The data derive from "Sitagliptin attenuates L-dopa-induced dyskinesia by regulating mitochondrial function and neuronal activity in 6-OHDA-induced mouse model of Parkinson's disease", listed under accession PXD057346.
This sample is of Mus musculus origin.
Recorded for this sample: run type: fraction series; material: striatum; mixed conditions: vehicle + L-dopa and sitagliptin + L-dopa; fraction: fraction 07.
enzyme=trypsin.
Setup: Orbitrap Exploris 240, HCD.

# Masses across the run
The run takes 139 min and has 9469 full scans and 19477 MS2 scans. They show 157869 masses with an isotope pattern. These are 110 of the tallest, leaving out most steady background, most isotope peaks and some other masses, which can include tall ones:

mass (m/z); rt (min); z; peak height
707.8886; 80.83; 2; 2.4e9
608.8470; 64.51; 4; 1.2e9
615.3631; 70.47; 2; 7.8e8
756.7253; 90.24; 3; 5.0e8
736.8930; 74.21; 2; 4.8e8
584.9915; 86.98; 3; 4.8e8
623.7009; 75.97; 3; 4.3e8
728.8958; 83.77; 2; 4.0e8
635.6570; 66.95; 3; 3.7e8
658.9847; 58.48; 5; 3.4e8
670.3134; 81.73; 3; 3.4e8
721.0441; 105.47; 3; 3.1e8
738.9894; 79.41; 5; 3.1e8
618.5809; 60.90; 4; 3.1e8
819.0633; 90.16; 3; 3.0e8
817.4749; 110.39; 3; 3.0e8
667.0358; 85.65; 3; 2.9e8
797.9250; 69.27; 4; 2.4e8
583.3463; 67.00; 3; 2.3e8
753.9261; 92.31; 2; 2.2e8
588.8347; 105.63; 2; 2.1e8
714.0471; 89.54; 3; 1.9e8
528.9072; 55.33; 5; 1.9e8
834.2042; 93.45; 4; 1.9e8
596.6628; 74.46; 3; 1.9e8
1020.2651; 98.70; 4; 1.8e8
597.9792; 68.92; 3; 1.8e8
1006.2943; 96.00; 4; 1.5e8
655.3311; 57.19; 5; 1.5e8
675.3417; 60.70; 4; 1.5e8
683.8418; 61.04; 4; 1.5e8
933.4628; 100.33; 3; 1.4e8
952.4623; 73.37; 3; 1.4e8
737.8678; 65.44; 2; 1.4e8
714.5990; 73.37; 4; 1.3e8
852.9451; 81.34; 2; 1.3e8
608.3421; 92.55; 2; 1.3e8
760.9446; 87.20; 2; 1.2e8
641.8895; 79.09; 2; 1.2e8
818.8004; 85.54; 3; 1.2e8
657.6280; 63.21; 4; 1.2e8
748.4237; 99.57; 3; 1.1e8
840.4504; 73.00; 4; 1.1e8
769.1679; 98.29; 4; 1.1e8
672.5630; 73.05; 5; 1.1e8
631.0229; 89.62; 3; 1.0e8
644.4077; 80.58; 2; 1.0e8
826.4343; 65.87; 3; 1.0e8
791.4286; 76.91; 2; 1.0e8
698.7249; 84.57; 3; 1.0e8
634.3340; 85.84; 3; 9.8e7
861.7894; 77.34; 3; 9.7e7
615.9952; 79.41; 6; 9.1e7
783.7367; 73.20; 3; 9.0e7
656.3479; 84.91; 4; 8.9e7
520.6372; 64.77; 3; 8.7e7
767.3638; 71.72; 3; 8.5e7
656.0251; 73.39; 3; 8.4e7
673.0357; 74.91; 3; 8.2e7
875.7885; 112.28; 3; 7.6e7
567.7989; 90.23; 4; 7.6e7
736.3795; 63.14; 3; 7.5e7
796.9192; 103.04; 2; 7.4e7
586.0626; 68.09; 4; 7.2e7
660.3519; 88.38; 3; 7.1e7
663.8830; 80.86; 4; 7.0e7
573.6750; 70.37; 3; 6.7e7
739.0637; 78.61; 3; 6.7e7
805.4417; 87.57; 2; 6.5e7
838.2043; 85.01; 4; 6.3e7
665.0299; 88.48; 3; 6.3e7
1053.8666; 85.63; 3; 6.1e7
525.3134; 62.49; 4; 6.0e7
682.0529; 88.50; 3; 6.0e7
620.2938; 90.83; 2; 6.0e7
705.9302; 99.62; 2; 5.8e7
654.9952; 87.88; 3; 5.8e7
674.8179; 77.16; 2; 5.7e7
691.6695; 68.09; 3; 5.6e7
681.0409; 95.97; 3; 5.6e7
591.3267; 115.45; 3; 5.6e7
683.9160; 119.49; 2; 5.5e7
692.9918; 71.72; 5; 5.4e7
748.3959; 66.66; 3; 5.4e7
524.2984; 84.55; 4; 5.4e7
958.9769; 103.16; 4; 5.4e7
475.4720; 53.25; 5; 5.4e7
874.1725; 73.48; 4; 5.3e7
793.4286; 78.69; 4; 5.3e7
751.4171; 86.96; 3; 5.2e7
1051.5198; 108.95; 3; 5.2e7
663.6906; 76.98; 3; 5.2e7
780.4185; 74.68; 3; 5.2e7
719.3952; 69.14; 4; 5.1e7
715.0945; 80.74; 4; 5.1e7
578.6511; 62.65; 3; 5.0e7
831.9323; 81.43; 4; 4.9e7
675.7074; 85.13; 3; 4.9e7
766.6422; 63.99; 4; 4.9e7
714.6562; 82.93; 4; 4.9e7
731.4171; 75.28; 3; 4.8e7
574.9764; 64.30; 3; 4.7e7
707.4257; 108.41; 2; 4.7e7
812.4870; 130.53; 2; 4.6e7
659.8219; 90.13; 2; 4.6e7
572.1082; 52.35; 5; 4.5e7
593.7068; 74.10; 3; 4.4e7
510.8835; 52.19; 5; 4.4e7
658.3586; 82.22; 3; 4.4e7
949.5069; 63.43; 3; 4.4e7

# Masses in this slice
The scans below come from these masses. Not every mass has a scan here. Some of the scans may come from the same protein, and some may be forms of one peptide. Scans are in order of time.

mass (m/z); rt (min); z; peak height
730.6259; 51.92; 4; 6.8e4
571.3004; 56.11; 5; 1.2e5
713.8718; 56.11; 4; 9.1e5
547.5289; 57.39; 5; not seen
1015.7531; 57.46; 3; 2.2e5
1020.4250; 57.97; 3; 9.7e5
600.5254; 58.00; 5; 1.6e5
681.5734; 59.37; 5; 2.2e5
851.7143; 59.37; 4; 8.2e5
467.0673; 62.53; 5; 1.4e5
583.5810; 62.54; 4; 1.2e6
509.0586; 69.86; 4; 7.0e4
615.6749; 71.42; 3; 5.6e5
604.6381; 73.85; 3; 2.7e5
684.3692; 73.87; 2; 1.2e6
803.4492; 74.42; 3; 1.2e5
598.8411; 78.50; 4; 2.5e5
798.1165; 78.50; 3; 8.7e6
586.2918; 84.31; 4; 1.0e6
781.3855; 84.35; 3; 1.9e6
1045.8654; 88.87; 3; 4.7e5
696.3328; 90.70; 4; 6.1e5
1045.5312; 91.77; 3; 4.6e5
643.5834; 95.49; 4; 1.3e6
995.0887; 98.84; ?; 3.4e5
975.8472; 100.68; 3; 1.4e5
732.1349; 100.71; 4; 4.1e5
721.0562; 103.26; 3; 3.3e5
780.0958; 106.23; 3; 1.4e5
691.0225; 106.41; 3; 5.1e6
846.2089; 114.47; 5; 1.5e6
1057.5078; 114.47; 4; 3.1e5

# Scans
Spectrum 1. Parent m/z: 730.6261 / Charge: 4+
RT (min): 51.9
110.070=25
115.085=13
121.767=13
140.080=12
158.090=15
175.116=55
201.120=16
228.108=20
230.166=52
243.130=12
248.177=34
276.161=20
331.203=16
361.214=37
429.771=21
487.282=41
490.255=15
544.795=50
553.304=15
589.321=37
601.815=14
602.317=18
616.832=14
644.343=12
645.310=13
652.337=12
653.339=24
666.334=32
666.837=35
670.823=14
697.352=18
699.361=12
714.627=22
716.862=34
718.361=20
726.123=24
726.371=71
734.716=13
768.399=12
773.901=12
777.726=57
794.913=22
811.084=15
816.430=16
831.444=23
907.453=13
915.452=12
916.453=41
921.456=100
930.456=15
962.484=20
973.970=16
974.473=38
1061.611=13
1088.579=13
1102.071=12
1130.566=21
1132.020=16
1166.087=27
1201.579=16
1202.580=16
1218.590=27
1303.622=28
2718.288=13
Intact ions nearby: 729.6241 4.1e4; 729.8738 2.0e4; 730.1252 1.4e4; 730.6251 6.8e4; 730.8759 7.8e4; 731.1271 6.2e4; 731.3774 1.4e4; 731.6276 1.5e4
Rank 1: (tmt)-AK(tmt)AEDDNETLRQQMIEVEVSR
Certainty: 0.99
Source protein: Microtubule cross-linking factor 1 (Mtcl1, Q3UHU5)
Identified fragments:
m/z 726.37: precursor-NH3⁴⁺
m/z 777.73: b16³⁺
m/z 175.12: y1
m/z 230.17: whole tag
m/z 544.80: b6²⁺
m/z 487.28: b5²⁺
m/z 916.45: y15²⁺
m/z 589.32: y5
m/z 361.21: y3
m/z 666.84: b8²⁺ 13C
m/z 716.86: b9²⁺
m/z 666.33: b8²⁺
m/z 1218.59: y10
m/z 1166.09: b16²⁺
m/z 653.34: b13³⁺
m/z 726.12: precursor-H2O⁴⁺
m/z 831.44: y7
m/z 794.91: y13²⁺
m/z 429.77: b4²⁺
m/z 962.48: y8
m/z 718.36: y6
m/z 602.32: b7²⁺ 13C
m/z 1202.58: y10-NH3 13C
m/z 973.97: y16²⁺
m/z 1201.58: y10-NH3
m/z 158.09: y1-NH3
m/z 490.26: y4
m/z 601.82: b7²⁺
m/z 1088.58: b6
m/z 907.45: y15-H2O²⁺
m/z 734.72: b15³⁺
m/z 243.13: IE internal

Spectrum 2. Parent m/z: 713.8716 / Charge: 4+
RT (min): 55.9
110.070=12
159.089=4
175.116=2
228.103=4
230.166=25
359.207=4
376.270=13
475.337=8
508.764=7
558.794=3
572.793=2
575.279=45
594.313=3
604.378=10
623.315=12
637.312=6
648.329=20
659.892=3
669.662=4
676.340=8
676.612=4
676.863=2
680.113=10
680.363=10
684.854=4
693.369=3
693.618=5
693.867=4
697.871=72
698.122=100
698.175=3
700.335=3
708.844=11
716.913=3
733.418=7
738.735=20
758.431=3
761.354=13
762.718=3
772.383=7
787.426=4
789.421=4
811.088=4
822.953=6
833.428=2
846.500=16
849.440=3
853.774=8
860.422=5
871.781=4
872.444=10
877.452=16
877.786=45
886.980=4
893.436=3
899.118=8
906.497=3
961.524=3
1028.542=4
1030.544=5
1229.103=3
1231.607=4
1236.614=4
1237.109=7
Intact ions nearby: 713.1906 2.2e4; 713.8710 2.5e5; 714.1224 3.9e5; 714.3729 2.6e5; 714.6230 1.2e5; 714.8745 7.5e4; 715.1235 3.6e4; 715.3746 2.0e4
Rank 1: (tmt)-ETDWVRQEM(ox)NK(tmt)DLEEVK(tmt)
Certainty: 0.99
Source protein: Apolipoprotein A-I (Apoa1, Q00623)
Identified fragments:
m/z 698.12: precursor-CH4SO⁴⁺ 13C
m/z 697.87: precursor-CH4SO⁴⁺
m/z 575.28: b3
m/z 230.17: whole tag
m/z 846.50: y5
m/z 761.35: b4
m/z 376.27: y1
m/z 604.38: y3
m/z 475.34: y2
m/z 733.42: y4
m/z 508.76: b6²⁺
m/z 637.31: b8²⁺
m/z 860.42: b5
m/z 669.66: b12³⁺
m/z 159.09: imm. W
m/z 359.21: b1
m/z 716.91: y8²⁺
m/z 961.52: y6
m/z 659.89: y7²⁺
m/z 572.79: b7²⁺

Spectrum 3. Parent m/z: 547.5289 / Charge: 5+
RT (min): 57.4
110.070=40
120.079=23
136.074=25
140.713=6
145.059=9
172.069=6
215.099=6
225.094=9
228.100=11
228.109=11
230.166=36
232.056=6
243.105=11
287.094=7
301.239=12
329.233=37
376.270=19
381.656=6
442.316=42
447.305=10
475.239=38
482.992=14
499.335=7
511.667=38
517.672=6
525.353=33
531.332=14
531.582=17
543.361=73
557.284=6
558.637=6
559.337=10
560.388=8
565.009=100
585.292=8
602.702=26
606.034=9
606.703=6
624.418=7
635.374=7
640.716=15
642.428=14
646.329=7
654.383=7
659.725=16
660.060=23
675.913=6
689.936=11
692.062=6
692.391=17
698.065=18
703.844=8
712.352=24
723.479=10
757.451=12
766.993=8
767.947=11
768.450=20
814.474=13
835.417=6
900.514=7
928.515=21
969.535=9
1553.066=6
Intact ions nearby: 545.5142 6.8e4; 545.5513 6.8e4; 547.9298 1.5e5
Rank 1: (tmt)-VITVDGNIC(cam)SGK(tmt)NK(tmt)LAK(tmt)
Certainty: 0.99
Source protein: NADH dehydrogenase [ubiquinone] 1 alpha subcomplex subunit 10, mitochondrial (Ndufa10, Q99LC3)
Identified fragments:
m/z 565.01: y9³⁺
m/z 543.36: b3
m/z 442.32: b2
m/z 511.67: y8³⁺
m/z 329.23: b1
m/z 230.17: whole tag
m/z 525.35: b3-H2O
m/z 602.70: y10³⁺
m/z 660.06: y12³⁺ 13C
m/z 928.52: b7
m/z 376.27: y1
m/z 698.07: y13³⁺
m/z 659.73: y12³⁺
m/z 640.72: y11³⁺
m/z 642.43: b4
m/z 814.47: b6
m/z 757.45: b5
m/z 301.24: a1
m/z 447.31: y2
m/z 723.48: y7²⁺
m/z 145.06: SG internal
m/z 560.39: y3
m/z 766.99: y8²⁺
m/z 624.42: b4-H2O
m/z 900.51: a7
m/z 287.09: DGN internal
m/z 172.07: GN internal
m/z 215.10: VD internal

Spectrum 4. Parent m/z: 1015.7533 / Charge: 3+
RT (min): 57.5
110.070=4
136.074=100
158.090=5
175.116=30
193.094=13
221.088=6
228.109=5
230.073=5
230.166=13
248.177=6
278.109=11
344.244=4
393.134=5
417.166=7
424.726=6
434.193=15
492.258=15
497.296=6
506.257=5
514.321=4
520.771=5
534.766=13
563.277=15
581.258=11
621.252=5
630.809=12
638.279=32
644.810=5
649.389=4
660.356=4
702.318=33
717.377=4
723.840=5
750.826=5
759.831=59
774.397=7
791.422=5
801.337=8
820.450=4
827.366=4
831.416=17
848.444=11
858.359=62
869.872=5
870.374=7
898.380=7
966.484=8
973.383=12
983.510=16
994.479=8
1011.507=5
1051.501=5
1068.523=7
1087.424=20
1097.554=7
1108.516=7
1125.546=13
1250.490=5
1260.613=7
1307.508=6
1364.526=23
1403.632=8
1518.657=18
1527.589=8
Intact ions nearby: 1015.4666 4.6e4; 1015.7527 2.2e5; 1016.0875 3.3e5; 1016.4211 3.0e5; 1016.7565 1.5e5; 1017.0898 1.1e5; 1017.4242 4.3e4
Rank 1: (tmt)-RGAYGGGYGGYDDYGGYNDGYGFGSDR
Certainty: 0.99
Source protein: Heterogeneous nuclear ribonucleoprotein H2 (Hnrnph2, P70333)
Identified fragments:
m/z 136.07: imm. Y
m/z 858.36: y8
m/z 759.83: b13²⁺
m/z 702.32: b12²⁺
m/z 638.28: y6
m/z 175.12: y1
m/z 1364.53: y13
m/z 1087.42: y10
m/z 1518.66: b13
m/z 831.42: b7-NH3
m/z 983.51: a8
m/z 563.28: b10²⁺
m/z 434.19: y4
m/z 1125.55: b10
m/z 193.09: YG-CO internal
m/z 230.17: whole tag
m/z 534.77: b9²⁺
m/z 973.38: y9
m/z 848.44: b7
m/z 278.11: YN internal
m/z 581.26: y5
m/z 994.48: b8-NH3
m/z 1527.59: y14
m/z 1403.63: b12
m/z 801.34: y7
m/z 1108.52: b10-NH3
m/z 1097.55: a10
m/z 870.37: b15²⁺ 13C
m/z 417.17: y4-NH3
m/z 1068.52: b9
m/z 774.40: b6-NH3
m/z 898.38: b16²⁺
m/z 221.09: YG internal
m/z 1307.51: y12
m/z 424.73: b7²⁺
m/z 497.30: b3-NH3
m/z 506.26: b8²⁺
m/z 393.13: YND internal
m/z 869.87: b15²⁺
m/z 1051.50: b9-NH3
m/z 1250.49: y11
m/z 621.25: y6-NH3
m/z 791.42: b6
m/z 644.81: b11²⁺
m/z 158.09: y1-NH3
m/z 1011.51: b8
m/z 230.07: ND internal
m/z 750.83: b13-H2O²⁺
m/z 514.32: b3
m/z 717.38: b5-NH3
m/z 660.36: b4-NH3
m/z 820.45: a7

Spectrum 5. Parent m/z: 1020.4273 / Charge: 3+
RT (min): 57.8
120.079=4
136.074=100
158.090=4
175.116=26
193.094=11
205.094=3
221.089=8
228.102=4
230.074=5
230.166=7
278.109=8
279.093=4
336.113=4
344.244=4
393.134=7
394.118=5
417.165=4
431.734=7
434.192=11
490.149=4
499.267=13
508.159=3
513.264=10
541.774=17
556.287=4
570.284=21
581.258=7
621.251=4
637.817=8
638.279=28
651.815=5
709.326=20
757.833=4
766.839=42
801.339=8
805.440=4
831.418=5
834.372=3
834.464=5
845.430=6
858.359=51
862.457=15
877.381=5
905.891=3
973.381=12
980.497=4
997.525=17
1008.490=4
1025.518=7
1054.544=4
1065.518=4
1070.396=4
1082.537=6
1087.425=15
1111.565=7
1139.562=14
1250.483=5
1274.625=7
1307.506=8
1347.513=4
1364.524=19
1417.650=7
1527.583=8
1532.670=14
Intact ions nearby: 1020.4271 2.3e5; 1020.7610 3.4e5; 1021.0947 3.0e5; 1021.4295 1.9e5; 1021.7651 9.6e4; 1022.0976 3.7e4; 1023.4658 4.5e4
Against scan 4, the neutral mass is about 14.02 Da heavier. Shared peaks include scan 4's y7, y8, y9, y10, y11, y12, y13 and y14. Moved by the same mass, divided by the ion's charge: that scan's b6 to 805.44, b7 to 862.46, b7²⁺ to 431.73, b8 to 1025.52, b8²⁺ to 513.26.
Rank 1: (tmt)-R(me)GAYGGGYGGYDDYGGYNDGYGFGSDR
Certainty: 0.80
Source protein: Heterogeneous nuclear ribonucleoprotein H2 (Hnrnph2, P70333), if the peptide is right
Identified fragments:
m/z 136.07: imm. Y
m/z 858.36: y8
m/z 766.84: b13²⁺
m/z 638.28: y6
m/z 175.12: y1
m/z 570.28: b10²⁺
m/z 709.33: b12²⁺
m/z 1364.52: y13
m/z 997.53: a8
m/z 541.77: b9²⁺
m/z 1087.43: y10
m/z 862.46: b7
m/z 1139.56: b10
m/z 1532.67: b13
m/z 973.38: y9
m/z 193.09: YG-CO internal
m/z 434.19: y4
m/z 513.26: b8²⁺
m/z 1527.58: y14
m/z 221.09: YG internal
m/z 1307.51: y12
m/z 801.34: y7
m/z 278.11: YN internal
m/z 431.73: b7²⁺
m/z 1111.57: a10
m/z 393.13: YND internal
m/z 1025.52: b8
m/z 581.26: y5
m/z 1417.65: b12
m/z 230.17: whole tag
m/z 845.43: b7-NH3
m/z 1082.54: b9
m/z 651.82: b11²⁺
m/z 1250.48: y11
m/z 394.12: YDD internal
m/z 230.07: ND internal
m/z 834.46: a7
m/z 757.83: b13-H2O²⁺
m/z 1070.40: y10-NH3
m/z 120.08: imm. F
m/z 336.11: GYD internal
m/z 621.25: y6-NH3
m/z 279.09: YD internal
m/z 1008.49: b8-NH3
m/z 1054.54: a9
m/z 805.44: b6
m/z 417.17: y4-NH3
m/z 158.09: y1-NH3
m/z 1065.52: b9-NH3
m/z 205.09: GF internal

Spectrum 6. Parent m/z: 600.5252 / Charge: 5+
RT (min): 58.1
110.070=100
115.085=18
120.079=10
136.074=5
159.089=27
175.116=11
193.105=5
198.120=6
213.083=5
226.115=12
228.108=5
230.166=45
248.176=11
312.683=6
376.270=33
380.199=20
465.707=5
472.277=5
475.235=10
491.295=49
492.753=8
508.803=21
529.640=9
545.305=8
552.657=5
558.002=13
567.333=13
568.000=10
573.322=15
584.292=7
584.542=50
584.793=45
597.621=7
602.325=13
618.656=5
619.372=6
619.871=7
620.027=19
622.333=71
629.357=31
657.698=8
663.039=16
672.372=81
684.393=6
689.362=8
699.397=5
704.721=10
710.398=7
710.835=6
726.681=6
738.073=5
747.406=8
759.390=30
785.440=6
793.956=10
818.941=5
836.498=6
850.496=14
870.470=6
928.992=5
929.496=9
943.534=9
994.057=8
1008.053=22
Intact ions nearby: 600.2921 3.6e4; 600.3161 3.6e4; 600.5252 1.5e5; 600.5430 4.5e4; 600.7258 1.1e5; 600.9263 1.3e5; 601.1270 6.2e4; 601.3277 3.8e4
Rank 1: (tmt)-K(tmt)TVNDELRATIWEPQHMDK(tmt)
Certainty: 0.99
Source protein: Protein EFR3 homolog A (Efr3a, Q8BG67)
Identified fragments:
m/z 110.07: imm. H
m/z 672.37: b13³⁺
m/z 622.33: y3
m/z 491.30: y2
m/z 230.17: whole tag
m/z 376.27: y1
m/z 629.36: b12³⁺
m/z 759.39: y4
m/z 159.09: imm. W
m/z 1008.05: b13²⁺
m/z 508.80: b5²⁺
m/z 380.20: y4²⁺
m/z 573.32: b6²⁺
m/z 850.50: b11²⁺
m/z 567.33: b11³⁺
m/z 226.12: PQ internal
m/z 704.72: b14³⁺
m/z 793.96: b10²⁺
m/z 943.53: b12²⁺
m/z 529.64: b10³⁺
m/z 747.41: b15³⁺
m/z 492.75: y6²⁺
m/z 785.44: b10-NH3²⁺
m/z 198.12: PQ-CO internal
m/z 699.40: b8-NH3²⁺
m/z 618.66: y13³⁺
m/z 472.28: b8³⁺

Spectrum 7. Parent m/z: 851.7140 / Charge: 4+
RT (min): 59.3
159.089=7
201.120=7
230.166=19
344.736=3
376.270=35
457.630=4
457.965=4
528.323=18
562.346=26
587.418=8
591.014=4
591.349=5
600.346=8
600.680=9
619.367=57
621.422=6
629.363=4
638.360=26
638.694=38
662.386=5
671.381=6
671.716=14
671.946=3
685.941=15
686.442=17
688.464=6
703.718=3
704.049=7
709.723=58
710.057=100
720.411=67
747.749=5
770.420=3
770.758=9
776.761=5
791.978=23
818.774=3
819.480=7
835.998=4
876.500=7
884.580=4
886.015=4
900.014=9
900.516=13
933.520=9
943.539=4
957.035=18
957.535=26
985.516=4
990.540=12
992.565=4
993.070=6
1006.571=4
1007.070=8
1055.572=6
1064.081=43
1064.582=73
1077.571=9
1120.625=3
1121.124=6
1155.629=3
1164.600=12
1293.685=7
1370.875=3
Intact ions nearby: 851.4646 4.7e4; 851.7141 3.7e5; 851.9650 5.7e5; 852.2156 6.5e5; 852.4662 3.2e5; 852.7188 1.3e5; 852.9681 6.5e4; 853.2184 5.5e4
Rank 1: (tmt)-K(tmt)TPVK(tmt)EPN(deam)SENVDISSGGGVTGWK(tmt)
Certainty: 0.95
Source protein: Ras-related protein Rab-10 (Rab10, P61027)
Identified fragments:
m/z 710.06: b13³⁺ 13C
m/z 1064.58: b13²⁺ 13C
m/z 720.41: y4
m/z 709.72: b13³⁺
m/z 619.37: y3
m/z 1064.08: b13²⁺
m/z 638.69: b11³⁺ 13C
m/z 376.27: y1
m/z 562.35: y2
m/z 957.54: b11²⁺ 13C
m/z 638.36: b11³⁺
m/z 791.98: b8²⁺
m/z 230.17: whole tag
m/z 957.04: b11²⁺
m/z 528.32: b8³⁺
m/z 686.44: b6²⁺ 13C
m/z 685.94: b6²⁺
m/z 671.72: b12³⁺ 13C
m/z 900.52: b10²⁺ 13C
m/z 1164.60: y10
m/z 990.54: y8
m/z 933.52: y7
m/z 600.68: b10³⁺ 13C
m/z 900.01: b10²⁺
m/z 1077.57: y9
m/z 1007.07: b12²⁺ 13C
m/z 587.42: b1
m/z 600.35: b10³⁺
m/z 876.50: y6
m/z 819.48: y5
m/z 159.09: imm. W
m/z 201.12: IS internal
m/z 1121.12: b14²⁺ 13C
m/z 671.38: b12³⁺
m/z 1055.57: b13-NH3²⁺
m/z 621.42: b5²⁺
m/z 688.46: b2
m/z 1006.57: b12²⁺
m/z 884.58: b4
m/z 457.97: b6³⁺ 13C
m/z 457.63: b6³⁺
m/z 1370.88: b6
m/z 1120.63: b14²⁺
m/z 1155.63: b15-NH3²⁺
m/z 344.74: b2²⁺

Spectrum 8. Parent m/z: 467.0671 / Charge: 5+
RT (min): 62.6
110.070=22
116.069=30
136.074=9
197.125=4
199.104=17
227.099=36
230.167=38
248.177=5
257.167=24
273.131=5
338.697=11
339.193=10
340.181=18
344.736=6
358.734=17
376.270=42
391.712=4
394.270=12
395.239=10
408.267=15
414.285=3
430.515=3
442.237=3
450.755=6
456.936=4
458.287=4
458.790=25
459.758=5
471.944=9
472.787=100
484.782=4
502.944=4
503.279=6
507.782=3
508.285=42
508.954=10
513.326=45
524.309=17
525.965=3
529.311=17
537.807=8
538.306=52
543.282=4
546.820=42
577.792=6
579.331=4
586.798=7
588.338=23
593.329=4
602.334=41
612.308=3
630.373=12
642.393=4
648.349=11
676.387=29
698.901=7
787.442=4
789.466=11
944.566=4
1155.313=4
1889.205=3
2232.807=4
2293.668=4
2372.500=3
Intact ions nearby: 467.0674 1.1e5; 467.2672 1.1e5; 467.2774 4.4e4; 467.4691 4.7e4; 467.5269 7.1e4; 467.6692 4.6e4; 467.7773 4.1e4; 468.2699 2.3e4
Rank 1: (tmt)-EK(tmt)VEMQLPELYHK(tmt)
Certainty: 0.99
Source protein: Voltage-gated potassium channel subunit beta-3 (Kcnab3, P97382)
Identified fragments:
m/z 472.79: b4²⁺
m/z 538.31: b5²⁺
m/z 513.33: y2
m/z 508.29: y6²⁺
m/z 376.27: y1
m/z 602.33: b6²⁺
m/z 230.17: whole tag
m/z 227.10: PE internal
m/z 676.39: y3
m/z 257.17: y2²⁺
m/z 110.07: imm. H
m/z 340.18: LPE internal
m/z 199.10: PE-CO internal
m/z 358.73: b2²⁺
m/z 408.27: b3²⁺
m/z 338.70: y3²⁺
m/z 789.47: y4
m/z 339.19: y6³⁺
m/z 395.24: y4²⁺
m/z 136.07: imm. Y
m/z 450.76: y5-H2O²⁺
m/z 459.76: y5²⁺
m/z 944.57: b4
m/z 593.33: b6-H2O²⁺

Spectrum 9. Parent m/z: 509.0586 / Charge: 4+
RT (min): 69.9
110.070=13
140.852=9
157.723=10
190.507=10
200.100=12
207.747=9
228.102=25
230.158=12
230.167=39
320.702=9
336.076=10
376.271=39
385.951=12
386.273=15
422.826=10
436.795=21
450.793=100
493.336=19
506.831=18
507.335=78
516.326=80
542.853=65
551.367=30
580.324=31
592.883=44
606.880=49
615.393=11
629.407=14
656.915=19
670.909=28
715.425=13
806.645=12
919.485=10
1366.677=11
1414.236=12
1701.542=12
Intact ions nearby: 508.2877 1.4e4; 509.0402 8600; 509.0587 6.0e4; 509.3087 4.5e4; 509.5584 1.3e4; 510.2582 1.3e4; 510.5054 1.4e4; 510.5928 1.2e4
Rank 1: (tmt)-LAK(tmt)EIAQQLGM(ox)K(tmt)
Certainty: 0.99
Source protein: NADH dehydrogenase [ubiquinone] 1 alpha subcomplex subunit 10, mitochondrial (Ndufa10, Q99LC3)
Identified fragments:
m/z 450.79: b4²⁺
m/z 516.33: y3-CH4SO
m/z 507.34: b5²⁺
m/z 542.85: b6²⁺
m/z 606.88: b7²⁺
m/z 376.27: y1
m/z 230.17: whole tag
m/z 580.32: y3
m/z 670.91: b8²⁺
m/z 386.27: b3²⁺
m/z 629.41: y4-CH4SO
m/z 200.10: AQ internal

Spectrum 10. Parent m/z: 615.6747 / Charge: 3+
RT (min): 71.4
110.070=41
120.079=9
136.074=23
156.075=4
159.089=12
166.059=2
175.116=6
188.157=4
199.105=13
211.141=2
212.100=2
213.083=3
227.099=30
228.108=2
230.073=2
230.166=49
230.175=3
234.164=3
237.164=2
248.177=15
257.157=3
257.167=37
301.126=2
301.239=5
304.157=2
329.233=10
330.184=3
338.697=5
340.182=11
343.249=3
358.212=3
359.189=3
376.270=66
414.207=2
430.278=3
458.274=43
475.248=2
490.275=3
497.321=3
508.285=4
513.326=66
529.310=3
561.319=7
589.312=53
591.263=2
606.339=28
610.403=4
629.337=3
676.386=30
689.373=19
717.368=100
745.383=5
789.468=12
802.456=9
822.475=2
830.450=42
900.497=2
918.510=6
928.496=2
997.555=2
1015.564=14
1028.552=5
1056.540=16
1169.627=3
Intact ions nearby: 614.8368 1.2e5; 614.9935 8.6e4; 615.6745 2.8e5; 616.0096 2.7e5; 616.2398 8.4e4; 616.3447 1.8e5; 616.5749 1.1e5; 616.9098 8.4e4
Relative to scan 8, the neutral mass is about 486.30 Da lighter. The peaks in common include that scan's y1, y2, y2²⁺, y3, y3²⁺, y4 and y6²⁺. Shifted by that mass: scan 8's b4 to 458.27 (b2 here).
Rank 1: (tmt)-VEMQLPELYHK(tmt)
Certainty: 0.99
Source protein: Voltage-gated potassium channel subunit beta-3 (Kcnab3, P97382)
Identified fragments:
m/z 717.37: b4
m/z 513.33: y2
m/z 376.27: y1
m/z 589.31: b3
m/z 230.17: whole tag
m/z 458.27: b2
m/z 830.45: b5
m/z 110.07: imm. H
m/z 257.17: y2²⁺
m/z 227.10: PE internal
m/z 676.39: y3
m/z 136.07: imm. Y
m/z 689.37: a4
m/z 1056.54: b7
m/z 1015.56: y6
m/z 199.11: PE-CO internal
m/z 789.47: y4
m/z 340.18: LPE internal
m/z 329.23: b1
m/z 802.46: a5
m/z 561.32: a3
m/z 918.51: y5
m/z 1028.55: a7
m/z 338.70: y3²⁺
m/z 301.24: a1
m/z 508.29: y6²⁺
m/z 430.28: a2
m/z 330.18: y3-NH3²⁺
m/z 1169.63: b8
m/z 301.13: YH internal
m/z 997.56: y6-H2O
m/z 900.50: y5-H2O
m/z 211.14: LP internal
m/z 414.21: LYH internal

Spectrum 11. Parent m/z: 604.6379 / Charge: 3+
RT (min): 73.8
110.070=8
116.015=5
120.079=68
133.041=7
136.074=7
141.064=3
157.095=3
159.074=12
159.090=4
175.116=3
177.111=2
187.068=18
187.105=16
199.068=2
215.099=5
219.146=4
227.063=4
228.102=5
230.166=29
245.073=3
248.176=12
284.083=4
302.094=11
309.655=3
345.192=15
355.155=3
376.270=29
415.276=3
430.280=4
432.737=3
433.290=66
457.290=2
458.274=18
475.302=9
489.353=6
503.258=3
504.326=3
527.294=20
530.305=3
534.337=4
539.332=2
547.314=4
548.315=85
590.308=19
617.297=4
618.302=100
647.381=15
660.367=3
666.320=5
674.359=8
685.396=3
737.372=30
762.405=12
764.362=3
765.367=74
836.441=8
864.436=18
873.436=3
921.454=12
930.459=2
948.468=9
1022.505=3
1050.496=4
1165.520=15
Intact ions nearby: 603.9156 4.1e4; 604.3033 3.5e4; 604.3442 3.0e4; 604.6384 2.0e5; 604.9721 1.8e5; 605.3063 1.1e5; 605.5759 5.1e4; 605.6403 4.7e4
Rank 1: (tmt)-DLC(cam)FVGEDVDGK(tmt)
Certainty: 0.99
Source protein: CTP synthase 2 (Ctps2, P70303)
Identified fragments:
m/z 618.30: b3
m/z 548.32: y3
m/z 765.37: b4
m/z 120.08: imm. F
m/z 433.29: y2
m/z 737.37: a4
m/z 376.27: y1
m/z 230.17: whole tag
m/z 590.31: a3
m/z 864.44: b5
m/z 458.27: b2
m/z 187.07: GE internal
m/z 187.11: DV-CO internal
m/z 647.38: y4
m/z 345.19: b1
m/z 1165.52: b8
m/z 159.07: GE-CO internal
m/z 762.41: y5
m/z 921.45: b6
m/z 302.09: GED internal
m/z 948.47: y7
m/z 836.44: a5
m/z 133.04: imm. C(cam)
m/z 215.10: DV internal
m/z 284.08: GED-H2O internal
m/z 430.28: a2
m/z 1050.50: b7
m/z 227.06: ED-H2O internal
m/z 1022.51: a7
m/z 530.31: y3-H2O
m/z 157.10: VG internal
m/z 873.44: y6-H2O
m/z 245.07: ED internal
m/z 930.46: y7-H2O

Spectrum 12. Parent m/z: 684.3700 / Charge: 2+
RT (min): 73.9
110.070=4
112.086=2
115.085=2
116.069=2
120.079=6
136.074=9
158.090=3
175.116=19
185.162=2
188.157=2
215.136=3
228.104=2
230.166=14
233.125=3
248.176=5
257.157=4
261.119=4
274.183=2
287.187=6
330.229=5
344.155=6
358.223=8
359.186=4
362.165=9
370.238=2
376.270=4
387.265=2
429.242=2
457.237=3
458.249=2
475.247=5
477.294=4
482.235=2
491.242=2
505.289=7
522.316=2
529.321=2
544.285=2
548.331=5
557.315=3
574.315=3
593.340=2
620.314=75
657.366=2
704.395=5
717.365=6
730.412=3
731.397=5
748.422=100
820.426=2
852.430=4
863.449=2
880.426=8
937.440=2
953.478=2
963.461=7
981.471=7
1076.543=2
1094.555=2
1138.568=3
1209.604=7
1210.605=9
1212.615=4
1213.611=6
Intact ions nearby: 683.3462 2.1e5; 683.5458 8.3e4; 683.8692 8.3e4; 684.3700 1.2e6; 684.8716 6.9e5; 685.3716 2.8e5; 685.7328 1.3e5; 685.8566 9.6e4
Rank 1: (tmt)-GAFDPYTLVR
Certainty: 0.99
Source protein: Synaptogyrin-1 (Syngr1, O55100)
Identified fragments:
m/z 748.42: y6
m/z 620.31: b4
m/z 175.12: y1
m/z 230.17: whole tag
m/z 136.07: imm. Y
m/z 362.17: PYT internal
m/z 358.22: b2
m/z 880.43: b6
m/z 963.46: b7-H2O
m/z 505.29: b3
m/z 981.47: b7
m/z 344.16: PYT-H2O internal
m/z 120.08: imm. F
m/z 287.19: b1
m/z 717.37: b5
m/z 731.40: y6-NH3
m/z 330.23: a2
m/z 475.25: PYTL internal
m/z 257.16: y2-NH3
m/z 261.12: PY internal
m/z 477.29: a3
m/z 852.43: a6
m/z 730.41: y6-H2O
m/z 215.14: TL internal
m/z 158.09: y1-NH3
m/z 574.32: PYTLV internal
m/z 233.13: PY-CO internal
m/z 387.27: y3
m/z 370.24: y3-NH3
m/z 953.48: a7
m/z 1076.54: b8-H2O
m/z 112.09: imm. R-NH3
m/z 1094.56: b8
m/z 863.45: y7
m/z 274.18: y2

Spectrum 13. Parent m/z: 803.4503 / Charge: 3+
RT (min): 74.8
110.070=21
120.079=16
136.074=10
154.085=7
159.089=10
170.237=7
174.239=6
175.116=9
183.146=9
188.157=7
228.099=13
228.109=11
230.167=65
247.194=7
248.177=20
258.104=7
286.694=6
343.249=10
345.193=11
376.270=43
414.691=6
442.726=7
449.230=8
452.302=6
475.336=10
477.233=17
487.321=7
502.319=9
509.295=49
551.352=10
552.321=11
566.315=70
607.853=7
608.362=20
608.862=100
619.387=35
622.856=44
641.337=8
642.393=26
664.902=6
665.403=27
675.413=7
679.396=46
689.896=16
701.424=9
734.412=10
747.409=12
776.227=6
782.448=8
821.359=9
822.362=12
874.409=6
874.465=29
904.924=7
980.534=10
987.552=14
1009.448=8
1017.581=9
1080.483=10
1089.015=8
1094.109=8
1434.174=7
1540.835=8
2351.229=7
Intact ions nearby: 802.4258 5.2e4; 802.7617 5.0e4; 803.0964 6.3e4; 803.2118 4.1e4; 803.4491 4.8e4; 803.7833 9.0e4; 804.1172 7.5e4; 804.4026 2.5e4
Rank 1: (tmt)-DIK(tmt)SDNILLGM(ox)DGSVK(tmt)
Certainty: 0.99
Source protein: Serine/threonine-protein kinase PAK 1 (Pak1, O88643) (or a close relative)
Identified fragments:
m/z 566.32: b6²⁺
m/z 230.17: whole tag
m/z 509.30: b5²⁺
m/z 679.40: b8²⁺
m/z 622.86: b7²⁺
m/z 376.27: y1
m/z 619.39: y4
m/z 874.47: y7-CH4SO
m/z 987.55: y8-CH4SO
m/z 345.19: b1
m/z 475.34: y2
m/z 734.41: y5
m/z 1017.58: b5

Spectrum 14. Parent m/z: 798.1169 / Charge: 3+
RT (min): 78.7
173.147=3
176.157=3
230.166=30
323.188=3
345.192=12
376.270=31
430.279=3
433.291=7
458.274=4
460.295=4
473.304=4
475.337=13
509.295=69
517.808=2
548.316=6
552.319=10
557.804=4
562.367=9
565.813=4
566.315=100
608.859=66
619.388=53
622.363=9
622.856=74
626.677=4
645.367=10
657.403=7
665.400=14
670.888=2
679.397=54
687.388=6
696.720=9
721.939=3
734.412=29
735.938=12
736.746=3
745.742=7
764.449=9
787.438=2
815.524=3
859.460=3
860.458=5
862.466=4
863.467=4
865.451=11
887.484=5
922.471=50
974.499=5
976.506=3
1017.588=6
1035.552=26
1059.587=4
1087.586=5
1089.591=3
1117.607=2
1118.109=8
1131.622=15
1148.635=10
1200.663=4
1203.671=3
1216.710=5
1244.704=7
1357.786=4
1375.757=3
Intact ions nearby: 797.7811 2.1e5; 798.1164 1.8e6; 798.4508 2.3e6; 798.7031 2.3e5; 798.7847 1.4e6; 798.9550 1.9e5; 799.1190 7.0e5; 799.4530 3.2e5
Relative to scan 13, this peptide measures about 16.00 Da lighter. Shared peaks include that scan's b5²⁺, b6²⁺, b7²⁺, b8²⁺, y1, y2, y4 and y5.
Rank 1: (tmt)-DIK(tmt)SDNILLGMDGSVK(tmt)
Certainty: 0.99
Source protein: Serine/threonine-protein kinase PAK 1 (Pak1, O88643) (or a close relative)
Identified fragments:
m/z 566.32: b6²⁺
m/z 622.86: b7²⁺
m/z 509.30: b5²⁺
m/z 679.40: b8²⁺
m/z 619.39: y4
m/z 922.47: y7
m/z 376.27: y1
m/z 230.17: whole tag
m/z 734.41: y5
m/z 1035.55: y8
m/z 1131.62: b6
m/z 475.34: y2
m/z 735.94: b9²⁺
m/z 345.19: b1
m/z 865.45: y6
m/z 1148.64: y9
m/z 622.36: y10-H2O²⁺
m/z 562.37: y3
m/z 764.45: b10²⁺
m/z 1244.70: b7
m/z 1017.59: b5
m/z 1216.71: a7
m/z 887.48: b12²⁺
m/z 565.81: y9-H2O²⁺
m/z 1357.79: b8
m/z 458.27: b2
m/z 557.80: b6-NH3²⁺
m/z 1375.76: y11
m/z 815.52: b3
m/z 430.28: a2
m/z 670.89: b8-NH3²⁺

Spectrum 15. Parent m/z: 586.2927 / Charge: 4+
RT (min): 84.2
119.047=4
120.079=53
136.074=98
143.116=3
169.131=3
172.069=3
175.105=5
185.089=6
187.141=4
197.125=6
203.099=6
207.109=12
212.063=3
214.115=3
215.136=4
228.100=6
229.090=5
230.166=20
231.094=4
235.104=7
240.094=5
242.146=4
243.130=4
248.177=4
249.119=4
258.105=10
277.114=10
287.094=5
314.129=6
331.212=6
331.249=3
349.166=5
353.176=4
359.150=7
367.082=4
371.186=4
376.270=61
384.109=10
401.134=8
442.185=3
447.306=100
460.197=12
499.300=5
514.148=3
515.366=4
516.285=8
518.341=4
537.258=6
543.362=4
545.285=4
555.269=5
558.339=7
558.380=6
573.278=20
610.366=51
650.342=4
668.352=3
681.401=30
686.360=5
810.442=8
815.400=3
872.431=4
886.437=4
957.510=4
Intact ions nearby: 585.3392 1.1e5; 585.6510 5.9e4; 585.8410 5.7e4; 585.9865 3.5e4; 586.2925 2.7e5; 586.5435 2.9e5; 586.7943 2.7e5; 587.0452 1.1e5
Rank 1: TTEQLIEAVNNGDFEAYAK(tmt)
Certainty: 0.99
Source protein: Calcium/calmodulin-dependent protein kinase type II subunit beta (Camk2b, P28652)
Identified fragments:
m/z 447.31: y2
m/z 136.07: imm. Y
m/z 376.27: y1
m/z 120.08: imm. F
m/z 610.37: y3
m/z 681.40: y4
m/z 573.28: b5
m/z 230.17: whole tag
m/z 460.20: b4
m/z 207.11: AY-CO internal
m/z 277.11: FE internal
m/z 258.11: EQ internal
m/z 810.44: y5
m/z 401.13: NNGD internal
m/z 359.15: TEQ internal
m/z 235.10: AY internal
m/z 314.13: b3-H2O
m/z 185.09: b2-H2O
m/z 203.10: b2
m/z 175.11: a2
m/z 240.09: EQ-H2O internal
m/z 287.09: NGD internal
m/z 229.09: NN internal
m/z 686.36: b6
m/z 555.27: b5-H2O
m/z 957.51: y6
m/z 243.13: IE internal
m/z 231.09: TE internal
m/z 353.18: EQL-H2O internal
m/z 886.44: b8
m/z 249.12: FE-CO internal
m/z 215.14: IE-CO internal
m/z 371.19: EQL internal
m/z 242.15: QL internal
m/z 545.29: a5
m/z 214.12: VN internal
m/z 172.07: NG internal
m/z 442.19: b4-H2O
m/z 668.35: b6-H2O
m/z 815.40: b7

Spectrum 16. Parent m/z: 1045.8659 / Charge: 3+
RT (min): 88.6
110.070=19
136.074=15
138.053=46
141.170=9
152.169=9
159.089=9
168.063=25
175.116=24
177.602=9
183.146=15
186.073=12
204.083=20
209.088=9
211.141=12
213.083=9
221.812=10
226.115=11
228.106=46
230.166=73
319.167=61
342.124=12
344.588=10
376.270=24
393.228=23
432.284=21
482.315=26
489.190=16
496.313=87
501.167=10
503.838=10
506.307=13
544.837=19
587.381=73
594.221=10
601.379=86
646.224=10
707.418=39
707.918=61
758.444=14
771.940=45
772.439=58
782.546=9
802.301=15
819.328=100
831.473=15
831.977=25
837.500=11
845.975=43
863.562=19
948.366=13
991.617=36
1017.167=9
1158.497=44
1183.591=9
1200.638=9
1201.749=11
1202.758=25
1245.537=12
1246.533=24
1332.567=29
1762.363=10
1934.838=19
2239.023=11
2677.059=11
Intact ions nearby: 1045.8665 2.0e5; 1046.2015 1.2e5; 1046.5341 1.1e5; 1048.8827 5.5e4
Rank 1: (tmt)-YIK(tmt)QPLPDEFLSSPLEPGAC(cam)N(deam)GSR with an M+1 precursor
Certainty: 0.90
Source protein: Ubiquitin carboxyl-terminal hydrolase 4 (Usp4, P35123)
Identified fragments:
m/z 819.33: y8
m/z 496.31: b4²⁺
m/z 601.38: b6²⁺
m/z 230.17: whole tag
m/z 319.17: y3
m/z 707.92: b8²⁺ 13C
m/z 772.44: b9²⁺ 13C
m/z 771.94: b9²⁺
m/z 1158.50: y11
m/z 707.42: b8²⁺
m/z 991.62: b4
m/z 1332.57: y13
m/z 1202.76: b6 13C
m/z 1246.53: y12 13C
m/z 175.12: y1
m/z 393.23: b1
m/z 432.28: b3²⁺
m/z 863.56: b3
m/z 544.84: b5²⁺
m/z 489.19: PDEF internal
m/z 802.30: y8-NH3
m/z 136.07: imm. Y
m/z 183.15: PL-CO internal
m/z 506.31: b2
m/z 948.37: y9
m/z 342.12: PDE internal
m/z 1245.54: y12
m/z 211.14: PL internal
m/z 1201.75: b6
m/z 226.12: QP internal
m/z 594.22: y5
m/z 501.17: PGAC(cam)N(deam) internal
m/z 209.09: y4-NH3²⁺
m/z 213.08: PD internal

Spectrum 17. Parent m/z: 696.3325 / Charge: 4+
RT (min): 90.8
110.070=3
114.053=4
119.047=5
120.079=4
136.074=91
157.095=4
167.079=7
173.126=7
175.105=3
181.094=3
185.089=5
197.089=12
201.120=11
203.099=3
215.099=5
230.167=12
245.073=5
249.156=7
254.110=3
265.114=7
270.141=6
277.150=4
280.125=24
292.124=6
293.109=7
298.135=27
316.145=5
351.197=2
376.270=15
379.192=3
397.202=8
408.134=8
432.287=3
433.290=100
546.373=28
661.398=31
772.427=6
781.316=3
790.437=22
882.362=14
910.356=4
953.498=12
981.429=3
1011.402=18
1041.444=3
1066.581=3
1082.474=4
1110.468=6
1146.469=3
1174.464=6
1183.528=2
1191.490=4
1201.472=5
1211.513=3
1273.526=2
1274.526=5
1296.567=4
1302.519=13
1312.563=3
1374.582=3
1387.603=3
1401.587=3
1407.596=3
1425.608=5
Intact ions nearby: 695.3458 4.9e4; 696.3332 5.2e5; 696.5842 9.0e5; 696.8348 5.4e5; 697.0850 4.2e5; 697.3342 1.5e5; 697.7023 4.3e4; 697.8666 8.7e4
Rank 1: (ac)-ATTVTC(cam)TRFTDEYQLYEDIGK(tmt)
Certainty: 0.99
Source protein: Calcium/calmodulin-dependent protein kinase type II subunit beta (Camk2b, P28652)
Identified fragments:
m/z 433.29: y2
m/z 136.07: imm. Y
m/z 661.40: y4
m/z 546.37: y3
m/z 298.14: b3-H2O
m/z 790.44: y5
m/z 376.27: y1
m/z 230.17: whole tag
m/z 197.09: b2-H2O
m/z 953.50: y6
m/z 201.12: TV internal
m/z 397.20: b4-H2O
m/z 408.13: DEY internal
m/z 249.16: LY-CO internal
m/z 293.11: EY internal
m/z 173.13: TV-CO internal
m/z 265.11: EY-CO internal
m/z 772.43: y5-H2O
m/z 1110.47: b18-NH3²⁺
m/z 292.12: YQ internal
m/z 185.09: TT-H2O internal
m/z 215.10: b2
m/z 316.15: b3
m/z 245.07: DE internal
m/z 1425.61: b12
m/z 120.08: imm. F
m/z 1296.57: b11
m/z 114.05: b1
m/z 277.15: LY internal
m/z 1066.58: y7
m/z 175.11: TT-CO internal
m/z 1407.60: b12-H2O
m/z 203.10: TT internal

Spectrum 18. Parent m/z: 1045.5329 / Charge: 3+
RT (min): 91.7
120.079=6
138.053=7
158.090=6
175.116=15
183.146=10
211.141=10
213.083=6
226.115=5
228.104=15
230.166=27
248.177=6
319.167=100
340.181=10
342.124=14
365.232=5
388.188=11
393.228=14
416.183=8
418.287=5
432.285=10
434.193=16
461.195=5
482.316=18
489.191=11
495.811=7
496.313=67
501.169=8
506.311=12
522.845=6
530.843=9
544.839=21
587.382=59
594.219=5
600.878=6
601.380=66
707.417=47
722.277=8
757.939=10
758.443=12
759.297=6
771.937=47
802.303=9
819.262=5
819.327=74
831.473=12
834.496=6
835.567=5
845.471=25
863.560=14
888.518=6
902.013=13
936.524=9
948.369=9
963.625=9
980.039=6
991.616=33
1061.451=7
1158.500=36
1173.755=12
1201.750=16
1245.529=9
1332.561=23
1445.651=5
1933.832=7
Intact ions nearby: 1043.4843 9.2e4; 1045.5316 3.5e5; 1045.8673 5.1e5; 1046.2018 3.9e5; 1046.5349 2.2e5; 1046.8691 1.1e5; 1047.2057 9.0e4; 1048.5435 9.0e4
Rank 1: (tmt)-YIK(tmt)QPLPDEFLSSPLEPGAC(cam)N(deam)GSR
Certainty: 0.99
Source protein: Ubiquitin carboxyl-terminal hydrolase 4 (Usp4, P35123)
Identified fragments:
m/z 319.17: y3
m/z 819.33: y8
m/z 496.31: b4²⁺
m/z 601.38: b6²⁺
m/z 707.42: b8²⁺
m/z 771.94: b9²⁺
m/z 1158.50: y11
m/z 991.62: b4
m/z 230.17: whole tag
m/z 845.47: b10²⁺
m/z 1332.56: y13
m/z 544.84: b5²⁺
m/z 1201.75: b6
m/z 434.19: y4
m/z 175.12: y1
m/z 342.12: PDE internal
m/z 863.56: b3
m/z 393.23: b1
m/z 902.01: b11²⁺
m/z 1173.76: a6
m/z 506.31: b2
m/z 489.19: PDEF internal
m/z 211.14: PL internal
m/z 432.29: b3²⁺
m/z 183.15: PL-CO internal
m/z 340.18: PLE internal
m/z 1245.53: y12
m/z 802.30: y8-NH3
m/z 936.52: b12-H2O²⁺
m/z 948.37: y9
m/z 963.63: a4
m/z 416.18: y4-H2O
m/z 722.28: y7
m/z 501.17: PGAC(cam)N(deam) internal
m/z 1933.83: y18
m/z 1061.45: y10
m/z 213.08: PD internal
m/z 120.08: imm. F
m/z 980.04: b13-H2O²⁺
m/z 158.09: y1-NH3
m/z 226.12: QP internal
m/z 1445.65: y14
m/z 594.22: y5
m/z 835.57: a3
m/z 365.23: a1

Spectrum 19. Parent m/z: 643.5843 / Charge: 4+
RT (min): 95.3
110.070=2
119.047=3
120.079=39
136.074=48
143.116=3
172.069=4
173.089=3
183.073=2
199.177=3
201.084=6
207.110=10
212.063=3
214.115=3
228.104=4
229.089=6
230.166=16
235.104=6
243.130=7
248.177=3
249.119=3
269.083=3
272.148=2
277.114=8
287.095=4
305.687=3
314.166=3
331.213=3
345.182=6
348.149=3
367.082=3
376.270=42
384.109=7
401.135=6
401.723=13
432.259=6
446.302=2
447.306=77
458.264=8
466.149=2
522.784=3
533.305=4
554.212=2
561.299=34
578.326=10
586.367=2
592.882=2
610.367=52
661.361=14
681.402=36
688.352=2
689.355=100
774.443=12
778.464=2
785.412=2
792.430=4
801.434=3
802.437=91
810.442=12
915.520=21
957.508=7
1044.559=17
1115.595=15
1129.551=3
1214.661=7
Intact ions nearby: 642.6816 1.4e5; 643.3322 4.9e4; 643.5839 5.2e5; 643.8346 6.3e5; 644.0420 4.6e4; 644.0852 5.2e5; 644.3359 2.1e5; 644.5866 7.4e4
Relative to scan 15, the neutral mass is about 229.17 Da heavier. The peaks in common include that scan's y1, y2, y3, y4, y5 and y6. Shifted by that mass: that scan's b2 to 432.26, b4 to 689.36, b5 to 802.44, b6 to 915.52, b7 to 1044.56.
Rank 1: (tmt)-TTEQLIEAVNNGDFEAYAK(tmt)
Certainty: 0.90
Source protein: Calcium/calmodulin-dependent protein kinase type II subunit beta (Camk2b, P28652)
Identified fragments:
m/z 689.36: b4
m/z 802.44: b5
m/z 447.31: y2
m/z 610.37: y3
m/z 136.07: imm. Y
m/z 376.27: y1
m/z 120.08: imm. F
m/z 681.40: y4
m/z 561.30: b3
m/z 915.52: b6
m/z 1044.56: b7
m/z 230.17: whole tag
m/z 1115.60: b8
m/z 661.36: a4
m/z 774.44: a5
m/z 810.44: y5
m/z 207.11: AY-CO internal
m/z 277.11: FE internal
m/z 957.51: y6
m/z 1214.66: b9
m/z 243.13: IE internal
m/z 229.09: NN internal
m/z 201.08: EA internal
m/z 401.14: NNGD internal
m/z 235.10: AY internal
m/z 432.26: b2
m/z 533.31: a3
m/z 172.07: NG internal
m/z 792.43: y5-H2O
m/z 287.10: NGD internal
m/z 214.12: VN internal
m/z 348.15: FEA internal
m/z 314.17: IEA internal
m/z 173.09: EA-CO internal
m/z 1129.55: y8
m/z 331.21: b1
m/z 249.12: FE-CO internal
m/z 305.69: y3²⁺
m/z 785.41: b5-NH3
m/z 183.07: EA-H2O internal

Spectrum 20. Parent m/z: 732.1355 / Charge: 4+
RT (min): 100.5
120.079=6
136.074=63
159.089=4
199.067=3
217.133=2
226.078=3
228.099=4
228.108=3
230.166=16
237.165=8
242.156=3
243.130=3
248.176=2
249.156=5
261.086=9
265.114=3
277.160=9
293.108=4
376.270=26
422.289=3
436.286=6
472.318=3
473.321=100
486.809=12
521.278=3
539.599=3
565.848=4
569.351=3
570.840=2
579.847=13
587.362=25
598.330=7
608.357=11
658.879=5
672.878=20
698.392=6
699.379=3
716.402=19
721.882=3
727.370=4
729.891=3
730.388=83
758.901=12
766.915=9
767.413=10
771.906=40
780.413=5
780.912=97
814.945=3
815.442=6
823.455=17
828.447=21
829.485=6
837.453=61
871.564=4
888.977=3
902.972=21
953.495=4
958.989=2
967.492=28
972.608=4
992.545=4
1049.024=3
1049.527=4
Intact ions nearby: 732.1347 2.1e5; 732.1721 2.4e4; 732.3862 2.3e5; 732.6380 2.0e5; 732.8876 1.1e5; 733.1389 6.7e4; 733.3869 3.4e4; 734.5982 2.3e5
Rank 1: (tmt)-NK(tmt)GITWGEDTLMEYLENPK(tmt)
Certainty: 0.99
Source protein: Cytochrome c, somatic (Cycs, P62897)
Identified fragments:
m/z 473.32: y2
m/z 780.91: b10²⁺
m/z 730.39: b9²⁺
m/z 136.07: imm. Y
m/z 837.45: b11²⁺
m/z 771.91: b10-H2O²⁺
m/z 967.49: b13²⁺
m/z 376.27: y1
m/z 587.36: y3
m/z 828.45: b11-H2O²⁺
m/z 902.97: b12²⁺
m/z 672.88: b8²⁺
m/z 716.40: y4
m/z 230.17: whole tag
m/z 579.85: b6²⁺
m/z 486.81: b5²⁺
m/z 608.36: b7²⁺
m/z 261.09: ME internal
m/z 237.17: y2²⁺
m/z 698.39: y4-H2O
m/z 829.49: y5
m/z 436.29: b4²⁺
m/z 159.09: imm. W
m/z 871.56: b4
m/z 972.61: b5
m/z 992.55: y6
m/z 1049.53: b14²⁺ 13C
m/z 293.11: EY internal
m/z 243.13: LE internal
m/z 265.11: EY-CO internal
m/z 569.35: y3-H2O
m/z 699.38: y4-NH3
m/z 1049.02: b14²⁺
m/z 721.88: b9-NH3²⁺
m/z 570.84: b6-H2O²⁺
m/z 958.99: b13-NH3²⁺

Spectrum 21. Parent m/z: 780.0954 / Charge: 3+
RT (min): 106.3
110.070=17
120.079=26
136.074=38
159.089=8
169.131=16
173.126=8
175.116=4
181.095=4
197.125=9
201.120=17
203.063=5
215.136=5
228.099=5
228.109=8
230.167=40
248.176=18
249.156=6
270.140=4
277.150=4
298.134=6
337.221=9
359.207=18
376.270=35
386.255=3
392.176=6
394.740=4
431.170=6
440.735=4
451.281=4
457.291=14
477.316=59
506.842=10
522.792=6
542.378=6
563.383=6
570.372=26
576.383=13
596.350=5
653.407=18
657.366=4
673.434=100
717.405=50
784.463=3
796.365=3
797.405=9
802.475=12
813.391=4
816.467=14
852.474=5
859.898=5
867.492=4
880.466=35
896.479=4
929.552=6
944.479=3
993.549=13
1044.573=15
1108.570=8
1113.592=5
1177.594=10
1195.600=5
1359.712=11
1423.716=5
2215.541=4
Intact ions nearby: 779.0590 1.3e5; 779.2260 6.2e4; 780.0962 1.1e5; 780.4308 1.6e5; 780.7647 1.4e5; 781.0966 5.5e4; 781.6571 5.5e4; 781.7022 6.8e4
Rank 1: (tmt)-LNLM(ox)YIDSIDLEPVTK(tmt)
Certainty: 0.99
Source protein: CTP synthase 2 (Ctps2, P70303)
Identified fragments:
m/z 673.43: y4
m/z 477.32: y2
m/z 717.41: b4
m/z 230.17: whole tag
m/z 136.07: imm. Y
m/z 376.27: y1
m/z 880.47: b5
m/z 570.37: b3
m/z 653.41: b4-CH4SO
m/z 201.12: SI internal
m/z 169.13: PV-CO internal
m/z 1044.57: b7-CH4SO
m/z 816.47: b5-CH4SO
m/z 457.29: b2
m/z 576.38: y3
m/z 993.55: b6
m/z 802.48: y5
m/z 1359.71: b10-CH4SO
m/z 1177.59: b8-H2O
m/z 337.22: y4²⁺
m/z 197.13: PV internal
m/z 1108.57: b7
m/z 173.13: SI-CO internal
m/z 929.55: b6-CH4SO
m/z 249.16: YI-CO internal
m/z 392.18: YID internal
m/z 431.17: DSID internal
m/z 542.38: a3
m/z 852.47: a5
m/z 1195.60: b8
m/z 203.06: DS internal
m/z 1423.72: b10
m/z 277.15: YI internal
m/z 784.46: y5-H2O

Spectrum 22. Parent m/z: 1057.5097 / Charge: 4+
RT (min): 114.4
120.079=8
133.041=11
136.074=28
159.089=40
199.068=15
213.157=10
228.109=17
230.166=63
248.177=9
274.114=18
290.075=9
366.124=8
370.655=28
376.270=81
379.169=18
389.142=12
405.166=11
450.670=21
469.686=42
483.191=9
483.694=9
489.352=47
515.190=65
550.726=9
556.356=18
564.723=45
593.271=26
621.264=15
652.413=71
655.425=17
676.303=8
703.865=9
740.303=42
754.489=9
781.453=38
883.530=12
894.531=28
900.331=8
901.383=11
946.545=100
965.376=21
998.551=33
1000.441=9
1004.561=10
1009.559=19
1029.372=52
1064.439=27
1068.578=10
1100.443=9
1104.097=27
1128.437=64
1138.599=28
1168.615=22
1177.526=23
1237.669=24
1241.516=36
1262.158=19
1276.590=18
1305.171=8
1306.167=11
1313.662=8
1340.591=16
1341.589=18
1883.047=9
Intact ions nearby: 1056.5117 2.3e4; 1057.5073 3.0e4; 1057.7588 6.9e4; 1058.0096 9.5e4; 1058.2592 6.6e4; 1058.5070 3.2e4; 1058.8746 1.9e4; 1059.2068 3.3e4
Rank 1: (tmt)-M(ox)SEM(ox)C(cam)EVLVYDSWEAEDPTK(tmt)VVEDIEYLK(tmt)
Certainty: 0.99
Source protein: NADH dehydrogenase [ubiquinone] 1 alpha subcomplex subunit 10, mitochondrial (Ndufa10, Q99LC3)
Identified fragments:
m/z 946.55: y12²⁺
m/z 376.27: y1
m/z 652.41: y3
m/z 1128.44: b7
m/z 230.17: whole tag
m/z 1029.37: b6
m/z 489.35: y2
m/z 740.30: b4
m/z 159.09: imm. W
m/z 781.45: y4
m/z 1241.52: b8
m/z 894.53: y5
m/z 136.07: imm. Y
m/z 1138.60: y7
m/z 1104.10: y15²⁺
m/z 1064.44: b7-CH4SO
m/z 593.27: b3
m/z 1237.67: y8
m/z 1177.53: b8-CH4SO
m/z 1168.62: y16²⁺
m/z 965.38: b6-CH4SO
m/z 1009.56: y6
m/z 1276.59: b9-CH4SO
m/z 274.11: SW internal
m/z 556.36: PTK(tmt) internal
m/z 1341.59: b9 13C
m/z 655.43: PTK(tmt)V internal
m/z 1340.59: b9
m/z 883.53: PTK(tmt)VVE internal
m/z 389.14: C(cam)EV internal
m/z 133.04: imm. C(cam)
m/z 1068.58: y14²⁺
m/z 213.16: VL internal
m/z 754.49: PTK(tmt)VV internal
m/z 1100.44: a7
m/z 290.08: C(cam)E internal
m/z 366.12: YDS internal
m/z 676.30: b4-CH4SO
m/z 1305.17: y18²⁺
m/z 900.33: b5

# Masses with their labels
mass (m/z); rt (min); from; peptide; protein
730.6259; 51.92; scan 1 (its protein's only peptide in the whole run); (tmt)-AK(tmt)AEDDNETLRQQMIEVEVSR; Mtcl1 (rests on one peptide)
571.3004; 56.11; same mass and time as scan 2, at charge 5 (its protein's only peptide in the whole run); (tmt)-ETDWVRQEM(ox)NK(tmt)DLEEVK(tmt); Apoa1 (rests on one peptide)
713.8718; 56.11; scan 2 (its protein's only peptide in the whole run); (tmt)-ETDWVRQEM(ox)NK(tmt)DLEEVK(tmt); Apoa1 (rests on one peptide)
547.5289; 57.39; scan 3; (tmt)-VITVDGNIC(cam)SGK(tmt)NK(tmt)LAK(tmt); Ndufa10
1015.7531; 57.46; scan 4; (tmt)-RGAYGGGYGGYDDYGGYNDGYGFGSDR; Hnrnph2
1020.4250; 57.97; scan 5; (tmt)-R(me)GAYGGGYGGYDDYGGYNDGYGFGSDR (uncertain); Hnrnph2, if the peptide is right
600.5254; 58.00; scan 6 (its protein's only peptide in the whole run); (tmt)-K(tmt)TVNDELRATIWEPQHMDK(tmt); Efr3a (rests on one peptide)
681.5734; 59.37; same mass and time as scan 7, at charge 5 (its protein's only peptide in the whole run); (tmt)-K(tmt)TPVK(tmt)EPN(deam)SENVDISSGGGVTGWK(tmt); Rab10 (rests on one peptide)
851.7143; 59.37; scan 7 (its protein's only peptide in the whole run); (tmt)-K(tmt)TPVK(tmt)EPN(deam)SENVDISSGGGVTGWK(tmt); Rab10 (rests on one peptide)
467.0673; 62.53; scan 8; (tmt)-EK(tmt)VEMQLPELYHK(tmt); Kcnab3
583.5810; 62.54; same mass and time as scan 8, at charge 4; (tmt)-EK(tmt)VEMQLPELYHK(tmt); Kcnab3
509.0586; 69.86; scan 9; (tmt)-LAK(tmt)EIAQQLGM(ox)K(tmt); Ndufa10
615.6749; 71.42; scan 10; (tmt)-VEMQLPELYHK(tmt); Kcnab3
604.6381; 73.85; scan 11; (tmt)-DLC(cam)FVGEDVDGK(tmt); Ctps2
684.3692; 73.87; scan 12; (tmt)-GAFDPYTLVR; Syngr1
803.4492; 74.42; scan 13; (tmt)-DIK(tmt)SDNILLGM(ox)DGSVK(tmt); Pak1 (or a close relative)
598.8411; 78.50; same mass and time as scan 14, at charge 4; (tmt)-DIK(tmt)SDNILLGMDGSVK(tmt); Pak1 (or a close relative)
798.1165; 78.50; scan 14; (tmt)-DIK(tmt)SDNILLGMDGSVK(tmt); Pak1 (or a close relative)
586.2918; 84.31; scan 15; TTEQLIEAVNNGDFEAYAK(tmt); Camk2b
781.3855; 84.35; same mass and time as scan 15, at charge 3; TTEQLIEAVNNGDFEAYAK(tmt); Camk2b
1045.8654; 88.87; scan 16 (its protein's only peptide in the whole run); (tmt)-YIK(tmt)QPLPDEFLSSPLEPGAC(cam)N(deam)GSR with an M+1 precursor; Usp4 (rests on one peptide)
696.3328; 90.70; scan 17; (ac)-ATTVTC(cam)TRFTDEYQLYEDIGK(tmt); Camk2b
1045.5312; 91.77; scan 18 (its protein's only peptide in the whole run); (tmt)-YIK(tmt)QPLPDEFLSSPLEPGAC(cam)N(deam)GSR; Usp4 (rests on one peptide)
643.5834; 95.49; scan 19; (tmt)-TTEQLIEAVNNGDFEAYAK(tmt); Camk2b
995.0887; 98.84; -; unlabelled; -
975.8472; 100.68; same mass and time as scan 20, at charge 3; (tmt)-NK(tmt)GITWGEDTLMEYLENPK(tmt); Cycs
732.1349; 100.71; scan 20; (tmt)-NK(tmt)GITWGEDTLMEYLENPK(tmt); Cycs
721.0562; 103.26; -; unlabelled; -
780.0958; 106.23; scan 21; (tmt)-LNLM(ox)YIDSIDLEPVTK(tmt); Ctps2
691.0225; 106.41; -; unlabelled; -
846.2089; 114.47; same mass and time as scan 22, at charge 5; (tmt)-M(ox)SEM(ox)C(cam)EVLVYDSWEAEDPTK(tmt)VVEDIEYLK(tmt); Ndufa10
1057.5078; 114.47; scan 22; (tmt)-M(ox)SEM(ox)C(cam)EVLVYDSWEAEDPTK(tmt)VVEDIEYLK(tmt); Ndufa10

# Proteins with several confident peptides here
- Scans 3, 9 and 22: 3 peptides of NADH dehydrogenase [ubiquinone] 1 alpha subcomplex subunit 10, mitochondrial (Ndufa10, Q99LC3). These scans cover residues 59-84 and 249-277 of its 355 residues.
- Scans 8 and 10: 2 peptides of Voltage-gated potassium channel subunit beta-3 (Kcnab3, P97382). These scans cover residues 109-121 of its 249 residues.
- Scans 11 and 21: 2 peptides of CTP synthase 2 (Ctps2, P70303). These scans cover residues 332-347 and 496-507 of its 586 residues.
- Scans 15, 17 and 19: 2 peptides of Calcium/calmodulin-dependent protein kinase type II subunit beta (Camk2b, P28652). These scans cover residues 2-22 and 417-435 of its 542 residues.